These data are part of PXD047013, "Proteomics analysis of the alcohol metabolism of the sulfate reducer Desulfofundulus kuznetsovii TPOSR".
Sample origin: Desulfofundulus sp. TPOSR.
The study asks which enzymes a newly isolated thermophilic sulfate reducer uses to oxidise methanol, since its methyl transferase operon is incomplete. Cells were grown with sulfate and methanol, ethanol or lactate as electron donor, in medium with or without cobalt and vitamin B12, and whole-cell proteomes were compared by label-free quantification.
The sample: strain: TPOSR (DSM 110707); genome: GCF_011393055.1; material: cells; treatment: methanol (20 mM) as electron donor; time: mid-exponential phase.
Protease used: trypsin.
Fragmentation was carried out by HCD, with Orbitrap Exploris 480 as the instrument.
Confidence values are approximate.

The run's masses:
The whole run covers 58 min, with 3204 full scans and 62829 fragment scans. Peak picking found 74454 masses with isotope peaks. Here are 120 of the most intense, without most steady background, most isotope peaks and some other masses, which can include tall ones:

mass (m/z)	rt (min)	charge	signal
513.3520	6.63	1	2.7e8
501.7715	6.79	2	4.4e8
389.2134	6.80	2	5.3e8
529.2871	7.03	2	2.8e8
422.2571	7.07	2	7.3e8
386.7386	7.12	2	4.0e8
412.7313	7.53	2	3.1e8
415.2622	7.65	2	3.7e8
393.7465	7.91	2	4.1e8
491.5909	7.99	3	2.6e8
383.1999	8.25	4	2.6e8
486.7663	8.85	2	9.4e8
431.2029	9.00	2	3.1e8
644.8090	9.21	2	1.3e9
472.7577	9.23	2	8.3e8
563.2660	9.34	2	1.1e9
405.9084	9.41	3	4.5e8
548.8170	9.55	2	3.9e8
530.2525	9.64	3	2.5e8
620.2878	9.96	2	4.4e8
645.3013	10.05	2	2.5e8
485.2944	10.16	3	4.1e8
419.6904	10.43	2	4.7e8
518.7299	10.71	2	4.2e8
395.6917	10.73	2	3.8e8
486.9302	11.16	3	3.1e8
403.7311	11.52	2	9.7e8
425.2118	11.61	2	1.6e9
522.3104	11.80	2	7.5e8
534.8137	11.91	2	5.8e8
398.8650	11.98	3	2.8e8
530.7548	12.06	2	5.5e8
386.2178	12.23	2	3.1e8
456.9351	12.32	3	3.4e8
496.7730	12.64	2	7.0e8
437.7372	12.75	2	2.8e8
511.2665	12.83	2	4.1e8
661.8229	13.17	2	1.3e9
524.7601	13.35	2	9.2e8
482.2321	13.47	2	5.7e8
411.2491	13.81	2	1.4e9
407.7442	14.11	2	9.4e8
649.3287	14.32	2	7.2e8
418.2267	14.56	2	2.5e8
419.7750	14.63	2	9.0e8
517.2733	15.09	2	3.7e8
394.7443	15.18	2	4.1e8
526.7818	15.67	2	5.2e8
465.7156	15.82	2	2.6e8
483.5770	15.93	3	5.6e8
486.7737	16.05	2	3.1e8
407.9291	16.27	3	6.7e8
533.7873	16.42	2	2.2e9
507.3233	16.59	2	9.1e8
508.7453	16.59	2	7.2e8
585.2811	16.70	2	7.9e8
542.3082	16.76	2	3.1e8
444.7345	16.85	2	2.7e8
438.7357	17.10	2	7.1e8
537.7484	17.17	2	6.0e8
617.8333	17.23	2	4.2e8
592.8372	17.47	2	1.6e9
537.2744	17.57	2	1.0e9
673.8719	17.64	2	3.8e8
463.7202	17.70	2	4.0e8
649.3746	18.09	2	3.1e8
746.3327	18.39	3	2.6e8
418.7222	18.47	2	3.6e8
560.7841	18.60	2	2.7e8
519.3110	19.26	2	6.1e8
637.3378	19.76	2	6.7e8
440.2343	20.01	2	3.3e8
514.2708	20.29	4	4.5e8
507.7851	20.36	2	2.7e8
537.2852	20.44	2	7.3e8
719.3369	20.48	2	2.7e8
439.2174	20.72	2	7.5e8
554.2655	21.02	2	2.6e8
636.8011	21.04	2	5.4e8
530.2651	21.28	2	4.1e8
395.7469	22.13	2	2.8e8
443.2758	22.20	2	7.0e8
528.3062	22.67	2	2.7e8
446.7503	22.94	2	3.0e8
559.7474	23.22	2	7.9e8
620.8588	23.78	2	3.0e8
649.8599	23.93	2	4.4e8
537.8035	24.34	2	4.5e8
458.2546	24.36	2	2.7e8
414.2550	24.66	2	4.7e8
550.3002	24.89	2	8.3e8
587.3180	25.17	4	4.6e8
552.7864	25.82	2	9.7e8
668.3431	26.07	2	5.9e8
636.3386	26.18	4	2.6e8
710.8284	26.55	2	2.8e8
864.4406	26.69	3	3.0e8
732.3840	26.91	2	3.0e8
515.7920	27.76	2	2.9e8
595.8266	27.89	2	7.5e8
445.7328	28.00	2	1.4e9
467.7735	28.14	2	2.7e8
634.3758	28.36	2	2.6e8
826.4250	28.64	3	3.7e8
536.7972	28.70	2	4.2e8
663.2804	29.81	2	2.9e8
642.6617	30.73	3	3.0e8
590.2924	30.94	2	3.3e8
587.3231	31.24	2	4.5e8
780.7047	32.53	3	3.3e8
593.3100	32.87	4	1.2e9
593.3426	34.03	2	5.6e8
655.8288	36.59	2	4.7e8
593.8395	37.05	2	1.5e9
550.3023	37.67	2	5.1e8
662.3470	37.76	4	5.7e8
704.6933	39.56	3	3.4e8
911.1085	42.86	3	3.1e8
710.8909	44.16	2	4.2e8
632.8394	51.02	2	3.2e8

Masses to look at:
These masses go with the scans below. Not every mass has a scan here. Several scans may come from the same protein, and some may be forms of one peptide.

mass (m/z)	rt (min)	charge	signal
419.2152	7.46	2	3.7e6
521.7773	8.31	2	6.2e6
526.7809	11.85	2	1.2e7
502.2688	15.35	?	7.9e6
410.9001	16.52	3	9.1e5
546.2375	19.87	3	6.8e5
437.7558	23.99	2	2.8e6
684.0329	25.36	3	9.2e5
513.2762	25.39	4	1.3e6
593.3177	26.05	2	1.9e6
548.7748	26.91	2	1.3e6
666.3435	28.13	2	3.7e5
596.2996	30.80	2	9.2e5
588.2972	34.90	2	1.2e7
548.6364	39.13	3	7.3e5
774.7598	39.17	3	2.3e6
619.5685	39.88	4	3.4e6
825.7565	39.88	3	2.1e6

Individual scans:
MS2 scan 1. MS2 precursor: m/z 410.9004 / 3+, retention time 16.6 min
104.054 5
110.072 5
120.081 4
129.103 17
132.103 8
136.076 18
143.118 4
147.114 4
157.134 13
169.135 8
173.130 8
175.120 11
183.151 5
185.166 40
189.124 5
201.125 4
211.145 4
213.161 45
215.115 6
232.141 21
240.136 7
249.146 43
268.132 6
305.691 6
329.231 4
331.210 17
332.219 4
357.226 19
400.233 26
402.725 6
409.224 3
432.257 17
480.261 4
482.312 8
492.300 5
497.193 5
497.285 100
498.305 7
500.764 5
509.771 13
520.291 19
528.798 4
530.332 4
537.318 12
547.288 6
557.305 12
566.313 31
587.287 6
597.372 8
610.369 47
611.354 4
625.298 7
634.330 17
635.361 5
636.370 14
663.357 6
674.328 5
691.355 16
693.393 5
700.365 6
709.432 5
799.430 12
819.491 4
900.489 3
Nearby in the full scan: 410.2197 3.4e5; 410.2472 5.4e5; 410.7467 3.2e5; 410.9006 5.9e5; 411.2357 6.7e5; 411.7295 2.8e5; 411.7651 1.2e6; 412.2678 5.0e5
What each peak is:
y1 +R: 175.120
y2 +G: 232.141
y3 +V: 331.210
y4 +T: 432.257
y5 +D: 547.288
y9 2+: 509.771
y10 2+ +L: 566.313
b2 +VL: 213.161
b5 +RLD: 597.372
b7 +SD: 799.430
b8 +T: 900.489
b10 2+ +VG: 528.798
y2-NH3: 215.115
y9-H2O 2+: 500.764
y10-H2O 2+: 557.305
a2: 185.166
internal LRLD: 498.305
Top hit: VLRLDSDTVGR (99%)

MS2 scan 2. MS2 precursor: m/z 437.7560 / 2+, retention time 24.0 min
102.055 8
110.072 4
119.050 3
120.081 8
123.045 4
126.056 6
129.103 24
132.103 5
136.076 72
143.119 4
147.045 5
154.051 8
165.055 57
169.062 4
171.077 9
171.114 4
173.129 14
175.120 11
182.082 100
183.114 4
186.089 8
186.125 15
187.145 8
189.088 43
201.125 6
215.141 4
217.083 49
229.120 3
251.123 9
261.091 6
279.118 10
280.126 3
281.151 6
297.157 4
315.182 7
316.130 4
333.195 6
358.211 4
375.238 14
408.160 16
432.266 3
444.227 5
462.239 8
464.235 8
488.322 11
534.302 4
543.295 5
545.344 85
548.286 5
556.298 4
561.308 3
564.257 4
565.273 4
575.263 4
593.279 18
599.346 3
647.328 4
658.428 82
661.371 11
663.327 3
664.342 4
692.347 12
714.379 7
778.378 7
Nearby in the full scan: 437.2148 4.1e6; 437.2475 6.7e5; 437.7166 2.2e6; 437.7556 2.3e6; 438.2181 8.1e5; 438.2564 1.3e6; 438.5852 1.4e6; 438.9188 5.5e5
What each peak is:
y1 +R: 175.120
y3 +SL: 375.238
y4 +L: 488.322
y5 +G: 545.344
y6 +L: 658.428
b2 +SE: 217.083
y3-NH3: 358.211
a2: 189.088
E immonium: 102.055
Top hit: SELGLSLR (99%)

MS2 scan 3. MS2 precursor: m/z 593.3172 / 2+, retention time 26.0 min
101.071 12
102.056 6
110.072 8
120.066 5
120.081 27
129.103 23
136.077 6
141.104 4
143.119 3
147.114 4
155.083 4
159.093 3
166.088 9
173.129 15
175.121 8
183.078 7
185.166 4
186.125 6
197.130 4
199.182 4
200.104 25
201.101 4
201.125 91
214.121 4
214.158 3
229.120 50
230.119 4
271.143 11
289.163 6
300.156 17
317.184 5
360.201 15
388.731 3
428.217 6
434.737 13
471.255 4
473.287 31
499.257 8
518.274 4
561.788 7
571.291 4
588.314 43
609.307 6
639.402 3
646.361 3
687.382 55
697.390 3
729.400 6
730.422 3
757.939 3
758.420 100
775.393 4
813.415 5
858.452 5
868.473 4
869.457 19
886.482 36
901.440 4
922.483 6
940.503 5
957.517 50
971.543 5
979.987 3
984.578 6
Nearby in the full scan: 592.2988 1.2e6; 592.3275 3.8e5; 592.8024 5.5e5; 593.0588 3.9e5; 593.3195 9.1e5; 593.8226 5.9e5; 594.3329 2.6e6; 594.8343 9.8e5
What each peak is:
y1 +R: 175.121
y2 +N: 289.163
y3 +A: 360.201
y4 +L: 473.287
y5 +D: 588.314
y6 +V: 687.382
y7 +A: 758.420
y8 +Q: 886.482
y9 +A: 957.517
b2 +DI: 229.120
b3 +A: 300.156
b4 +Q: 428.217
b5 +A: 499.257
y5-NH3: 571.291
y8-H2O: 868.473
y8-NH3: 869.457
y8-H2O 2+: 434.737
a2: 201.125
internal AQ: 200.104
internal AQA: 271.143
Q immonium: 101.071
Top hit: DIAQAVDLANR (99%)

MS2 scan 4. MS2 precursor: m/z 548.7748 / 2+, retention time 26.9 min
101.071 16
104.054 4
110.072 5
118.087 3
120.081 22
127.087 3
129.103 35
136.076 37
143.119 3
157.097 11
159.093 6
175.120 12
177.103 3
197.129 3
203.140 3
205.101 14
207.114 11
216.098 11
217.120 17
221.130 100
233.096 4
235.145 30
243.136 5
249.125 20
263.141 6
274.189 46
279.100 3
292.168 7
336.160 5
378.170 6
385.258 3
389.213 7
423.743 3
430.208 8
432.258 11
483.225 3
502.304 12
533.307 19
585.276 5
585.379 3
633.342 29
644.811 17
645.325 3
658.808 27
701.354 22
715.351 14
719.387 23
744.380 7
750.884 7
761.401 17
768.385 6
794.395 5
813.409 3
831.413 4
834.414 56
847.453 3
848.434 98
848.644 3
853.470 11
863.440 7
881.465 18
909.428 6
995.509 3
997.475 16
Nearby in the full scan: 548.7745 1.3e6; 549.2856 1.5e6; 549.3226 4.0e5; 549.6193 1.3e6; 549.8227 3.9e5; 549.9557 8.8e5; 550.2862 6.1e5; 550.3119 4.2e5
What each peak is:
y1 +R: 175.120
y4 +GLS: 432.258
y5 +T: 533.307
y6 +W: 719.387
y7 +D: 834.414
y8 +Y: 997.475
b2 +VY: 263.141
b3 +D: 378.170
a2: 235.145
Y immonium: 136.076
W immonium: 159.093
Top hit: VYDWTGLSR (90%)

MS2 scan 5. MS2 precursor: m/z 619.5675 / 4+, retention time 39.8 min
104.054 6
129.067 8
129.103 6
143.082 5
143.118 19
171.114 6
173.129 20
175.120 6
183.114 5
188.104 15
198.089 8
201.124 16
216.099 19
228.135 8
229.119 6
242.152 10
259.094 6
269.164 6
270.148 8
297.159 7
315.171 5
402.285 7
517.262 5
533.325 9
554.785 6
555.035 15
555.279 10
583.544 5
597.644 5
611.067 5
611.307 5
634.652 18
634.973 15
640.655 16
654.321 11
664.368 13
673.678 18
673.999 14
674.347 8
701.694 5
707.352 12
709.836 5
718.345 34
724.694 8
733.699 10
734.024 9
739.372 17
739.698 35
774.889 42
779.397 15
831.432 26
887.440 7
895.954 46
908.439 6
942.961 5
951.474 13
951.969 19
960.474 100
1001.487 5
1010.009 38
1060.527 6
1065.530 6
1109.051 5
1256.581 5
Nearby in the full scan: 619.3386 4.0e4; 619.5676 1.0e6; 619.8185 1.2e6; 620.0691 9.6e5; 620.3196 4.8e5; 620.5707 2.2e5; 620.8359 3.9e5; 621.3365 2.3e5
What each peak is:
y1 +R: 175.120
y3 +KV: 402.285
y4 +M: 533.325
y5 +M: 664.368
y6 +D: 779.397
y7 +E: 908.439
y10 2+ +RNE: 654.321
y11 2+ +Q: 718.345
y12 2+ +I: 774.889
y13 2+ +L: 831.432
y14 2+ +E: 895.954
y14 3+: 597.644
y15 2+ +E: 960.474
y15 3+: 640.655
y16 2+ +V: 1010.009
y16 3+: 673.678
y17 2+ +T: 1060.527
y17 3+: 707.352
b2 +AG: 129.067
b3 +I: 242.152
y11-NH3 2+: 709.836
y14-NH3 2+: 887.440
y15-H2O 2+: 951.474
y15-NH3 2+: 951.969
y16-NH3 2+: 1001.487
y18-NH3 2+: 1109.051
internal GI-CO: 143.118
internal GI: 171.114
internal TV-CO: 173.129
internal TV-H2O: 183.114
internal NT-CO: 188.104
internal NT-H2O: 198.089
internal TV: 201.124
internal NT: 216.099
internal IN: 228.135
internal VE: 229.119
internal EE: 259.094
internal NTV-H2O: 297.159
internal NTV: 315.171
M immonium: 104.054
Top hit: AGINTVEELIQRNEEDMMKVR (99%)

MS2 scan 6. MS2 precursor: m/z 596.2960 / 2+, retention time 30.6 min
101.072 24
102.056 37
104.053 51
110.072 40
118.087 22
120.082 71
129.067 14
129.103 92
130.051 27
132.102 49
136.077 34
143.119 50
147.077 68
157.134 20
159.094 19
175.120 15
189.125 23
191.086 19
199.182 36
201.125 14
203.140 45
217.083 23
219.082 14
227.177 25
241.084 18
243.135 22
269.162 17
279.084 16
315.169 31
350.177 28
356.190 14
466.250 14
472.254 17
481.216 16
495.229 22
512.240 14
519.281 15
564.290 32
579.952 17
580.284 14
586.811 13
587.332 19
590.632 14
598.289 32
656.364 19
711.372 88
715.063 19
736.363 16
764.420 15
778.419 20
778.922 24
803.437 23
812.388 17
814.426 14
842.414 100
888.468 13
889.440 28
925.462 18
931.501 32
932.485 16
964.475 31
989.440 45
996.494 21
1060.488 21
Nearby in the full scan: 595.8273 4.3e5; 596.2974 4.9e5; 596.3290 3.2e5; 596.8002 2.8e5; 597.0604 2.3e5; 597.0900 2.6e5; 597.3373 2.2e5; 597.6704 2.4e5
What each peak is:
y1 +L: 132.102
y2 +A: 203.140
y3 +M(ox): 350.177
y4 +M: 481.216
b3 +KAD: 315.169
b6 +PGE: 598.289
b7 +L: 711.372
b7 2+: 356.190
b8 +M: 842.414
b9 +M(ox): 989.440
b9 2+: 495.229
b10 +A: 1060.488
b10-CH4SO: 996.494
E immonium: 102.056
M immonium: 104.053
Top hit: KADPGELMM(ox)AL (99%)

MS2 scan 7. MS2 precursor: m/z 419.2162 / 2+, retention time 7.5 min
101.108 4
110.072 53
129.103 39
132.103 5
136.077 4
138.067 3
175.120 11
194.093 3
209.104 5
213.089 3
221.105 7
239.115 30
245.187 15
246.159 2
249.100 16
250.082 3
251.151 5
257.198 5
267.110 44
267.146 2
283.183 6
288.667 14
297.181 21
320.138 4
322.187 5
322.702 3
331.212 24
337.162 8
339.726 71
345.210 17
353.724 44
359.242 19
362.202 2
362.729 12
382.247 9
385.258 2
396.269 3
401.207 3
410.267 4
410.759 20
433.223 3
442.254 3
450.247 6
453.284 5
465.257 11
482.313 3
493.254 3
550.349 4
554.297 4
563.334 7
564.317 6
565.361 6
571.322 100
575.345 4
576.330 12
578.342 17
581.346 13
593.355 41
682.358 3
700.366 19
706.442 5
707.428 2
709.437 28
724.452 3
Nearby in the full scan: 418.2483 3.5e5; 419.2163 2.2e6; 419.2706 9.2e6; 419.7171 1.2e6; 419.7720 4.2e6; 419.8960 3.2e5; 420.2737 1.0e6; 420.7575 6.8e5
What each peak is:
y1 +R: 175.120
y3 +AI: 359.242
y5 +DP: 571.322
y6 +E: 700.366
b2 +HE: 267.110
y5-NH3: 554.297
y6-H2O: 682.358
b2-H2O: 249.100
a2: 239.115
H immonium: 110.072
Top hit: HEDPAIR (60%); something else (40%)

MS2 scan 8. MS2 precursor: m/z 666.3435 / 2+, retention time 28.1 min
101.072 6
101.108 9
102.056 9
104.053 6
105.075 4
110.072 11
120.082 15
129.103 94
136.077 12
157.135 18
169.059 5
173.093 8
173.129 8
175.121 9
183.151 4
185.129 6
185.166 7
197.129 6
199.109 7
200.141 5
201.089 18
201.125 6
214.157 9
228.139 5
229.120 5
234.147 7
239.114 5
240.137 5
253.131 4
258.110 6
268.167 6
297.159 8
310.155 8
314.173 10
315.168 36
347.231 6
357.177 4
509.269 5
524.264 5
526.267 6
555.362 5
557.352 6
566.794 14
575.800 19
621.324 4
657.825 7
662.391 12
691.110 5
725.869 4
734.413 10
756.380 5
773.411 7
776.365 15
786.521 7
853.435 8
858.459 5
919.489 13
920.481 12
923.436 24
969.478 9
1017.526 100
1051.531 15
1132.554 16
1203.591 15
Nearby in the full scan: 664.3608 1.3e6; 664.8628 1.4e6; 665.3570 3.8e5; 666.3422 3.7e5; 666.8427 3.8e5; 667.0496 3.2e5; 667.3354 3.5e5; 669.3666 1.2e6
What each peak is:
y1 +R: 175.121
y5: 621.324
y6 +L: 734.413
y8 +GE: 920.481
y9 +P: 1017.526
y9 2+: 509.269
y10 +D: 1132.554
y11 +A: 1203.591
b2 +KA: 200.141
b3 +D: 315.168
b3-H2O: 297.159
a1: 101.108
prec-NH3 2+: 657.825
E immonium: 102.056
M immonium: 104.053
Top hit: KADPGELMMALR (90%)

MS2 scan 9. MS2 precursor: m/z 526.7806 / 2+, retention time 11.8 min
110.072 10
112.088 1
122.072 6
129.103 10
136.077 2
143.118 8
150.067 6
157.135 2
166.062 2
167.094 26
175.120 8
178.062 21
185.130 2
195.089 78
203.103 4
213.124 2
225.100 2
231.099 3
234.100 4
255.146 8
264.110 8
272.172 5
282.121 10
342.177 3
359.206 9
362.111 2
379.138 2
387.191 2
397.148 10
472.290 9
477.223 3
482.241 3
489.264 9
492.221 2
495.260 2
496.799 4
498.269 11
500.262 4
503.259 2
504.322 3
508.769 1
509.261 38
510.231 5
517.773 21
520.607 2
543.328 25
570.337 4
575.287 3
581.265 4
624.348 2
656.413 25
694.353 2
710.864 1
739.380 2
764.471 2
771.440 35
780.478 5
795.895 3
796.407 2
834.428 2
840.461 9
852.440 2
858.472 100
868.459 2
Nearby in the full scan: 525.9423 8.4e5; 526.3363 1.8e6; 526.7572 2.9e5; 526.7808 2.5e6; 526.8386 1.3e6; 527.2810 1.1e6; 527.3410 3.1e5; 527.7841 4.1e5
What each peak is:
y1 +R: 175.120
y2 +P: 272.172
y3 +S: 359.206
y4 +L: 472.290
y5 +A: 543.328
y6 +I: 656.413
y7 +D: 771.440
y8 +S: 858.472
y9 2+ +H: 498.269
b2 +GH: 195.089
b3 +S: 282.121
b4 +D: 397.148
b5 +I: 510.231
b6 +A: 581.265
b7 +L: 694.353
y2-NH3: 255.146
y3-NH3: 342.177
y8-H2O: 840.461
y9-H2O 2+: 489.264
b3-H2O: 264.110
b4-H2O: 379.138
b5-H2O: 492.221
a2: 167.094
a5: 482.241
prec-H2O 2+: 517.773
internal IA-CO: 157.135
internal IA: 185.130
internal HS: 225.100
internal SDIA: 387.191
H immonium: 110.072
R-NH3 immonium: 112.088
Top hit: GHSDIALSPR (99%)

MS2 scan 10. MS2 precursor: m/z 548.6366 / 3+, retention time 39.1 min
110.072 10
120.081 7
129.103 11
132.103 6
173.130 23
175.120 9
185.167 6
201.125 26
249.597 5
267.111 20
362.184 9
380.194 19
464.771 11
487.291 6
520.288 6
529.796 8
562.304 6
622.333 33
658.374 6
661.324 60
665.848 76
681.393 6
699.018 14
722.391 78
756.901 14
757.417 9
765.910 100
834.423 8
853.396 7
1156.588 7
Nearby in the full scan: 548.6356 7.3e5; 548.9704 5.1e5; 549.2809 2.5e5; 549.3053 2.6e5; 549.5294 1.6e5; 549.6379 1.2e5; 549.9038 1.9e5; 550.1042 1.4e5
What each peak is:
y1 +R: 175.120
y8 2+: 464.771
y10 2+ +WE: 622.333
y11 2+ +S: 665.848
y12 2+ +L: 722.391
y13 2+ +S: 765.910
b2 +LS: 201.125
y9-H2O 2+: 520.288
y13-H2O 2+: 756.901
a2: 173.130
Top hit: LSLSWEAVRDALQR (99%)

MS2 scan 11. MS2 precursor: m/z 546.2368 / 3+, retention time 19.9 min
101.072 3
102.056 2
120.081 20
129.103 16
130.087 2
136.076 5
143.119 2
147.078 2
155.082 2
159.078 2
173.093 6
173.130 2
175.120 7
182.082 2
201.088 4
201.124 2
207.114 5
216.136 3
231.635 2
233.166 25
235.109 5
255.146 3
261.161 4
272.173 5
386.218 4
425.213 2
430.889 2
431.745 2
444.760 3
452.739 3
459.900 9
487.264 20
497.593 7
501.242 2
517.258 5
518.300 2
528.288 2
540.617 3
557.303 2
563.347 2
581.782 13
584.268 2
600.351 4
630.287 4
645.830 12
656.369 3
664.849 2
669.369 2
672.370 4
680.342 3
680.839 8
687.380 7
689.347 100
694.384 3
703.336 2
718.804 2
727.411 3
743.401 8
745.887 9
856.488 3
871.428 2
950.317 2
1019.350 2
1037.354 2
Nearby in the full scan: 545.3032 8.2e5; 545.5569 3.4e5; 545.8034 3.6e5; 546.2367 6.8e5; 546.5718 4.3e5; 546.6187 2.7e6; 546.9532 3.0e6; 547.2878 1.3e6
What each peak is: no assignments
Top hit: no peptide assigned

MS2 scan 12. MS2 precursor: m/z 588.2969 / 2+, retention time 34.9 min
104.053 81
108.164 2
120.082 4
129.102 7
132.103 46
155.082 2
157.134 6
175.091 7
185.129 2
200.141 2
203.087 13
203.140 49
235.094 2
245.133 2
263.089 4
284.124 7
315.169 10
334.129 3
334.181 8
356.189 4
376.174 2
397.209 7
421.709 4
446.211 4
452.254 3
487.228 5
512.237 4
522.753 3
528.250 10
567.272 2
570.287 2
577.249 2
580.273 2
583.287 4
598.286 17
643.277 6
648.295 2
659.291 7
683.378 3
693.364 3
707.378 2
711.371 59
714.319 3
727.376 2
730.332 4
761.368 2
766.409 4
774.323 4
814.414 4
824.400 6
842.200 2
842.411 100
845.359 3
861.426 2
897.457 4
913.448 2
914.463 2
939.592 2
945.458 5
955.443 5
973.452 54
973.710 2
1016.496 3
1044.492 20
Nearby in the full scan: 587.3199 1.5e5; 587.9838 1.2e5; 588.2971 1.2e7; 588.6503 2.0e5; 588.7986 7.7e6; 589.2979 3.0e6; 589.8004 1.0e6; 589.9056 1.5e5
Compared with scan 6, the neutral mass is about 16.00 Da lighter. Recurring here: scan 6's b3, b6, b7, b7 2+, b8, y1 and y2. Moved by the same mass, divided by the ion's charge: that scan's b9 to 973.452, b9 2+ to 487.228, b10 to 1044.492, y3 to 334.181.
What each peak is:
y1 +L: 132.103
y2 +A: 203.140
y3 +M: 334.181
y8: 861.426
b2 +KA: 200.141
b3 +D: 315.169
b6 +PGE: 598.286
b7 +L: 711.371
b7 2+: 356.189
b8 +M: 842.411
b8 2+: 421.709
b9 +M: 973.452
b9 2+: 487.228
b10 +A: 1044.492
b10 2+: 522.753
y2-H2O: 185.129
b6-H2O: 580.273
b7-H2O: 693.364
b8-H2O: 824.400
b9-H2O: 955.443
a6: 570.287
a7: 683.378
a8: 814.414
a9: 945.458
a10: 1016.496
internal PG: 155.082
internal MA-CO: 175.091
internal MA: 203.087
internal MM-CO: 235.094
internal LM: 245.133
internal MM: 263.089
internal ADP: 284.124
internal MMA: 334.129
internal LMM: 376.174
internal PGEL: 397.209
internal PGELM: 528.250
internal PGELMM: 659.291
M immonium: 104.053
Top hit: KADPGELMMAL (99%)

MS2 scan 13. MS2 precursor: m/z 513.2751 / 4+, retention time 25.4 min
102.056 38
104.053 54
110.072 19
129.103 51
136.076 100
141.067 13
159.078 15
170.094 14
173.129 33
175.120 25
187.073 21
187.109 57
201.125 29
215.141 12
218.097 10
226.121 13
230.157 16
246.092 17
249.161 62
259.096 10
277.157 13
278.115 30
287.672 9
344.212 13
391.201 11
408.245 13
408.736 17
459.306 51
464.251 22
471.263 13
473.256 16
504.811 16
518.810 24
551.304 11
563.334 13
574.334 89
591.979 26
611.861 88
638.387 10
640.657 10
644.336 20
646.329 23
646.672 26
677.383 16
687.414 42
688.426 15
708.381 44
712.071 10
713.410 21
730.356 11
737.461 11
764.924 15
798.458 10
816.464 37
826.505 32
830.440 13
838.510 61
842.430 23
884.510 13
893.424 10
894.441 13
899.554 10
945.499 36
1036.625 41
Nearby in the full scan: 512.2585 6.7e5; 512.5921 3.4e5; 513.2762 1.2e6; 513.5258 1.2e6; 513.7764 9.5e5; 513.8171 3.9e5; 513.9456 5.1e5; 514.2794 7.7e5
What each peak is:
y1 +R: 175.120
y4 +GVK: 459.306
y4 2+: 230.157
y5 +D: 574.334
y5 2+: 287.672
y6 +I: 687.414
y6 2+: 344.212
y7 +E: 816.464
y7 2+: 408.736
y8 +E: 945.499
y8 2+: 473.256
y10 2+ +GV: 551.304
y12 2+ +DA: 644.336
y13 2+ +K: 708.381
y14 2+ +I: 764.924
y15 2+ +M: 830.440
y16 3+ +N: 591.979
y17 3+ +Y: 646.329
b2 +IY: 277.157
b3 +N: 391.201
y7-H2O: 798.458
y8-H2O 2+: 464.251
b13-NH3 2+: 730.356
a2: 249.161
internal DA-CO: 159.078
internal DA: 187.073
internal NM-CO: 218.097
internal NM: 246.092
internal EE: 259.096
internal YN: 278.115
E immonium: 102.056
M immonium: 104.053
Y immonium: 136.076
Top hit: IYNMIKDAGVEEIDGVKR (99%)

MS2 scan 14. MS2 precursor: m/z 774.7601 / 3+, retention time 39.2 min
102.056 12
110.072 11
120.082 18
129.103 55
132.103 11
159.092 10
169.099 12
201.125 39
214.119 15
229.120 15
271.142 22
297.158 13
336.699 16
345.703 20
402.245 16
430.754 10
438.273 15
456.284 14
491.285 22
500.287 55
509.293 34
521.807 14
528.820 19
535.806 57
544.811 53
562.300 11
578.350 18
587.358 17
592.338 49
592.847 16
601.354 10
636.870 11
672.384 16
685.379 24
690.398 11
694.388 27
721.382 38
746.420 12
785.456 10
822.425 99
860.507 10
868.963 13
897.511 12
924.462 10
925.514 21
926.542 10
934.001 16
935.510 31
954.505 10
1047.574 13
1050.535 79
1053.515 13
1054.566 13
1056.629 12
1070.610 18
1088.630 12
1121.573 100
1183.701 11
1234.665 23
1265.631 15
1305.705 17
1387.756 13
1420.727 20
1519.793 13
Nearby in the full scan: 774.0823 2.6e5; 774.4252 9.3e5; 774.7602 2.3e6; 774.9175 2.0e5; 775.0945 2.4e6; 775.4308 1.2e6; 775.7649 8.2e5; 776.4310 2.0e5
What each peak is:
y5: 491.285
y6 +T: 592.338
y7 +E: 721.382
y8 +T: 822.425
y9 +L: 935.510
y10 +D: 1050.535
y11 +A: 1121.573
y12 +I: 1234.665
y13 +A: 1305.705
y14 +D: 1420.727
y15 +V: 1519.793
y18 2+ +PHL: 934.001
y20 2+ +KV: 1047.574
b2 +EV: 229.120
b4 +KV: 456.284
b6 +PH: 690.398
b6 2+: 345.703
b7 2+ +L: 402.245
b9 2+ +VD: 509.293
b10 2+ +A: 544.811
b11 2+ +I: 601.354
b12 2+ +A: 636.870
b13 +D: 1387.756
b13 2+: 694.388
y1-H2O: 129.103
b4-H2O: 438.273
b6-H2O: 672.384
b6-H2O 2+: 336.699
b9-H2O 2+: 500.287
b10-H2O: 1070.610
b10-H2O 2+: 535.806
b11-H2O: 1183.701
b11-NH3 2+: 592.847
b13-H2O 2+: 685.379
a1: 102.056
a2: 201.125
internal PHLVD: 562.300
H immonium: 110.072
Top hit: EVKVPHLVDAIADLTETGSSLK (99%)

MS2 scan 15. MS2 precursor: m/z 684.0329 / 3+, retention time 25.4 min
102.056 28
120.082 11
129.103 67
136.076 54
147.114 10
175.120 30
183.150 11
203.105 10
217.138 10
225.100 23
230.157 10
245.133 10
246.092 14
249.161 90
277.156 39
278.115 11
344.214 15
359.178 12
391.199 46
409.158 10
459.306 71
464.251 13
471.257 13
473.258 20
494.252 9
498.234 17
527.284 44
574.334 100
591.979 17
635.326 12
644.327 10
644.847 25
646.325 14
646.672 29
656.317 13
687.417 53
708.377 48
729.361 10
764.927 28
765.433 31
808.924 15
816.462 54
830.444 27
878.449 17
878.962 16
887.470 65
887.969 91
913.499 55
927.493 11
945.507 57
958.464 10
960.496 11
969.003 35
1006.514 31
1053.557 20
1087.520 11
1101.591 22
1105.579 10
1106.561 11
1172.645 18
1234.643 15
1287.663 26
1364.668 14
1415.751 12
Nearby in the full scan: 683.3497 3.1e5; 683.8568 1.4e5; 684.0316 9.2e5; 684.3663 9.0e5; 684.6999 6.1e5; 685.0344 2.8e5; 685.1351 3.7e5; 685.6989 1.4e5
The same neutral mass as scan 13, in a different charge state and at about the same time. Recurring here: scan 13's y7, y8, y8 2+, y12 2+, y13 2+, y14 2+, y15 2+ and y16 3+.
What each peak is:
y1 +R: 175.120
y4 +GVK: 459.306
y4 2+: 230.157
y5 +D: 574.334
y6 +I: 687.417
y6 2+: 344.214
y7 +E: 816.462
y8 +E: 945.507
y8 2+: 473.258
y10 +GV: 1101.591
y11 +A: 1172.645
y12 +D: 1287.663
y12 2+: 644.327
y13 +K: 1415.751
y13 2+: 708.377
y14 2+ +I: 764.927
y15 2+ +M: 830.444
y16 2+ +N: 887.470
y16 3+: 591.979
y17 2+ +Y: 969.003
b2 +IY: 277.156
b3 +N: 391.199
b5 +MI: 635.326
b7 +KD: 878.449
b9 +AG: 1006.514
b10 +V: 1105.579
y8-H2O: 927.493
y8-H2O 2+: 464.251
y16-NH3 2+: 878.962
y17-NH3 2+: 960.496
a2: 249.161
internal MI-CO: 217.138
internal MI: 245.133
internal NM: 246.092
internal YN: 278.115
internal NMI: 359.178
internal YNM: 409.158
E immonium: 102.056
Y immonium: 136.076
y14 2+ iso1: 765.433
y16 2+ iso1: 887.969
Top hit: IYNMIKDAGVEEIDGVKR (99%)

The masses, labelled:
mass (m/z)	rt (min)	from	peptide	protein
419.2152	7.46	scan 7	HEDPAIR (uncertain)	-
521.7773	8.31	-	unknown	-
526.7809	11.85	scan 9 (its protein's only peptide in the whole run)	GHSDIALSPR	cobC (rests on one peptide)
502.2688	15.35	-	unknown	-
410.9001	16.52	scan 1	VLRLDSDTVGR	priA
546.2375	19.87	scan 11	unknown	-
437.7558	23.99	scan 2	SELGLSLR	rpoA
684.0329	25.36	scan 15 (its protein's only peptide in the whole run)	IYNMIKDAGVEEIDGVKR	Protein prkA (A0A6N7IMR5) (rests on one peptide)
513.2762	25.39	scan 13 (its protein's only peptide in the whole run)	IYNMIKDAGVEEIDGVKR	Protein prkA (A0A6N7IMR5) (rests on one peptide)
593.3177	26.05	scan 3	DIAQAVDLANR	hisD
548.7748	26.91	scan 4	VYDWTGLSR	Quinone-modifying oxidoreductase subunit QmoC (A0A1M6L5C9)
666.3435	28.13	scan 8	KADPGELMMALR	Quinone-modifying oxidoreductase subunit QmoC (A0A1M6L5C9)
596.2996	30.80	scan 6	KADPGELMM(ox)AL	Quinone-modifying oxidoreductase subunit QmoC (A0A1M6L5C9)
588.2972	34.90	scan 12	KADPGELMMAL	Quinone-modifying oxidoreductase subunit QmoC (A0A1M6L5C9)
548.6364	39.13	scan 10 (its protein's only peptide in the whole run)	LSLSWEAVRDALQR	dnaG (rests on one peptide)
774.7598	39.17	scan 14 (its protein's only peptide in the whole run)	EVKVPHLVDAIADLTETGSSLK	hisG (rests on one peptide)
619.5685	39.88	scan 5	AGINTVEELIQRNEEDMMKVR	rpoA
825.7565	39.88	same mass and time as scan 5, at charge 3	AGINTVEELIQRNEEDMMKVR	rpoA

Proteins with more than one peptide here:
- Scans 2 and 5: 2 peptides of DNA-directed RNA polymerase subunit alpha (rpoA, A0A1M6GAI9, Desulfofundulus thermosubterraneus). These scans cover residues 269-289 and 304-311 of its 315 residues.
- Scans 4, 6, 8 and 12: 3 peptides of Quinone-modifying oxidoreductase subunit QmoC (SAMN02745219_03062, A0A1M6L5C9, Desulfofundulus thermosubterraneus). These scans cover residues 80-91 and 97-105 of its 381 residues.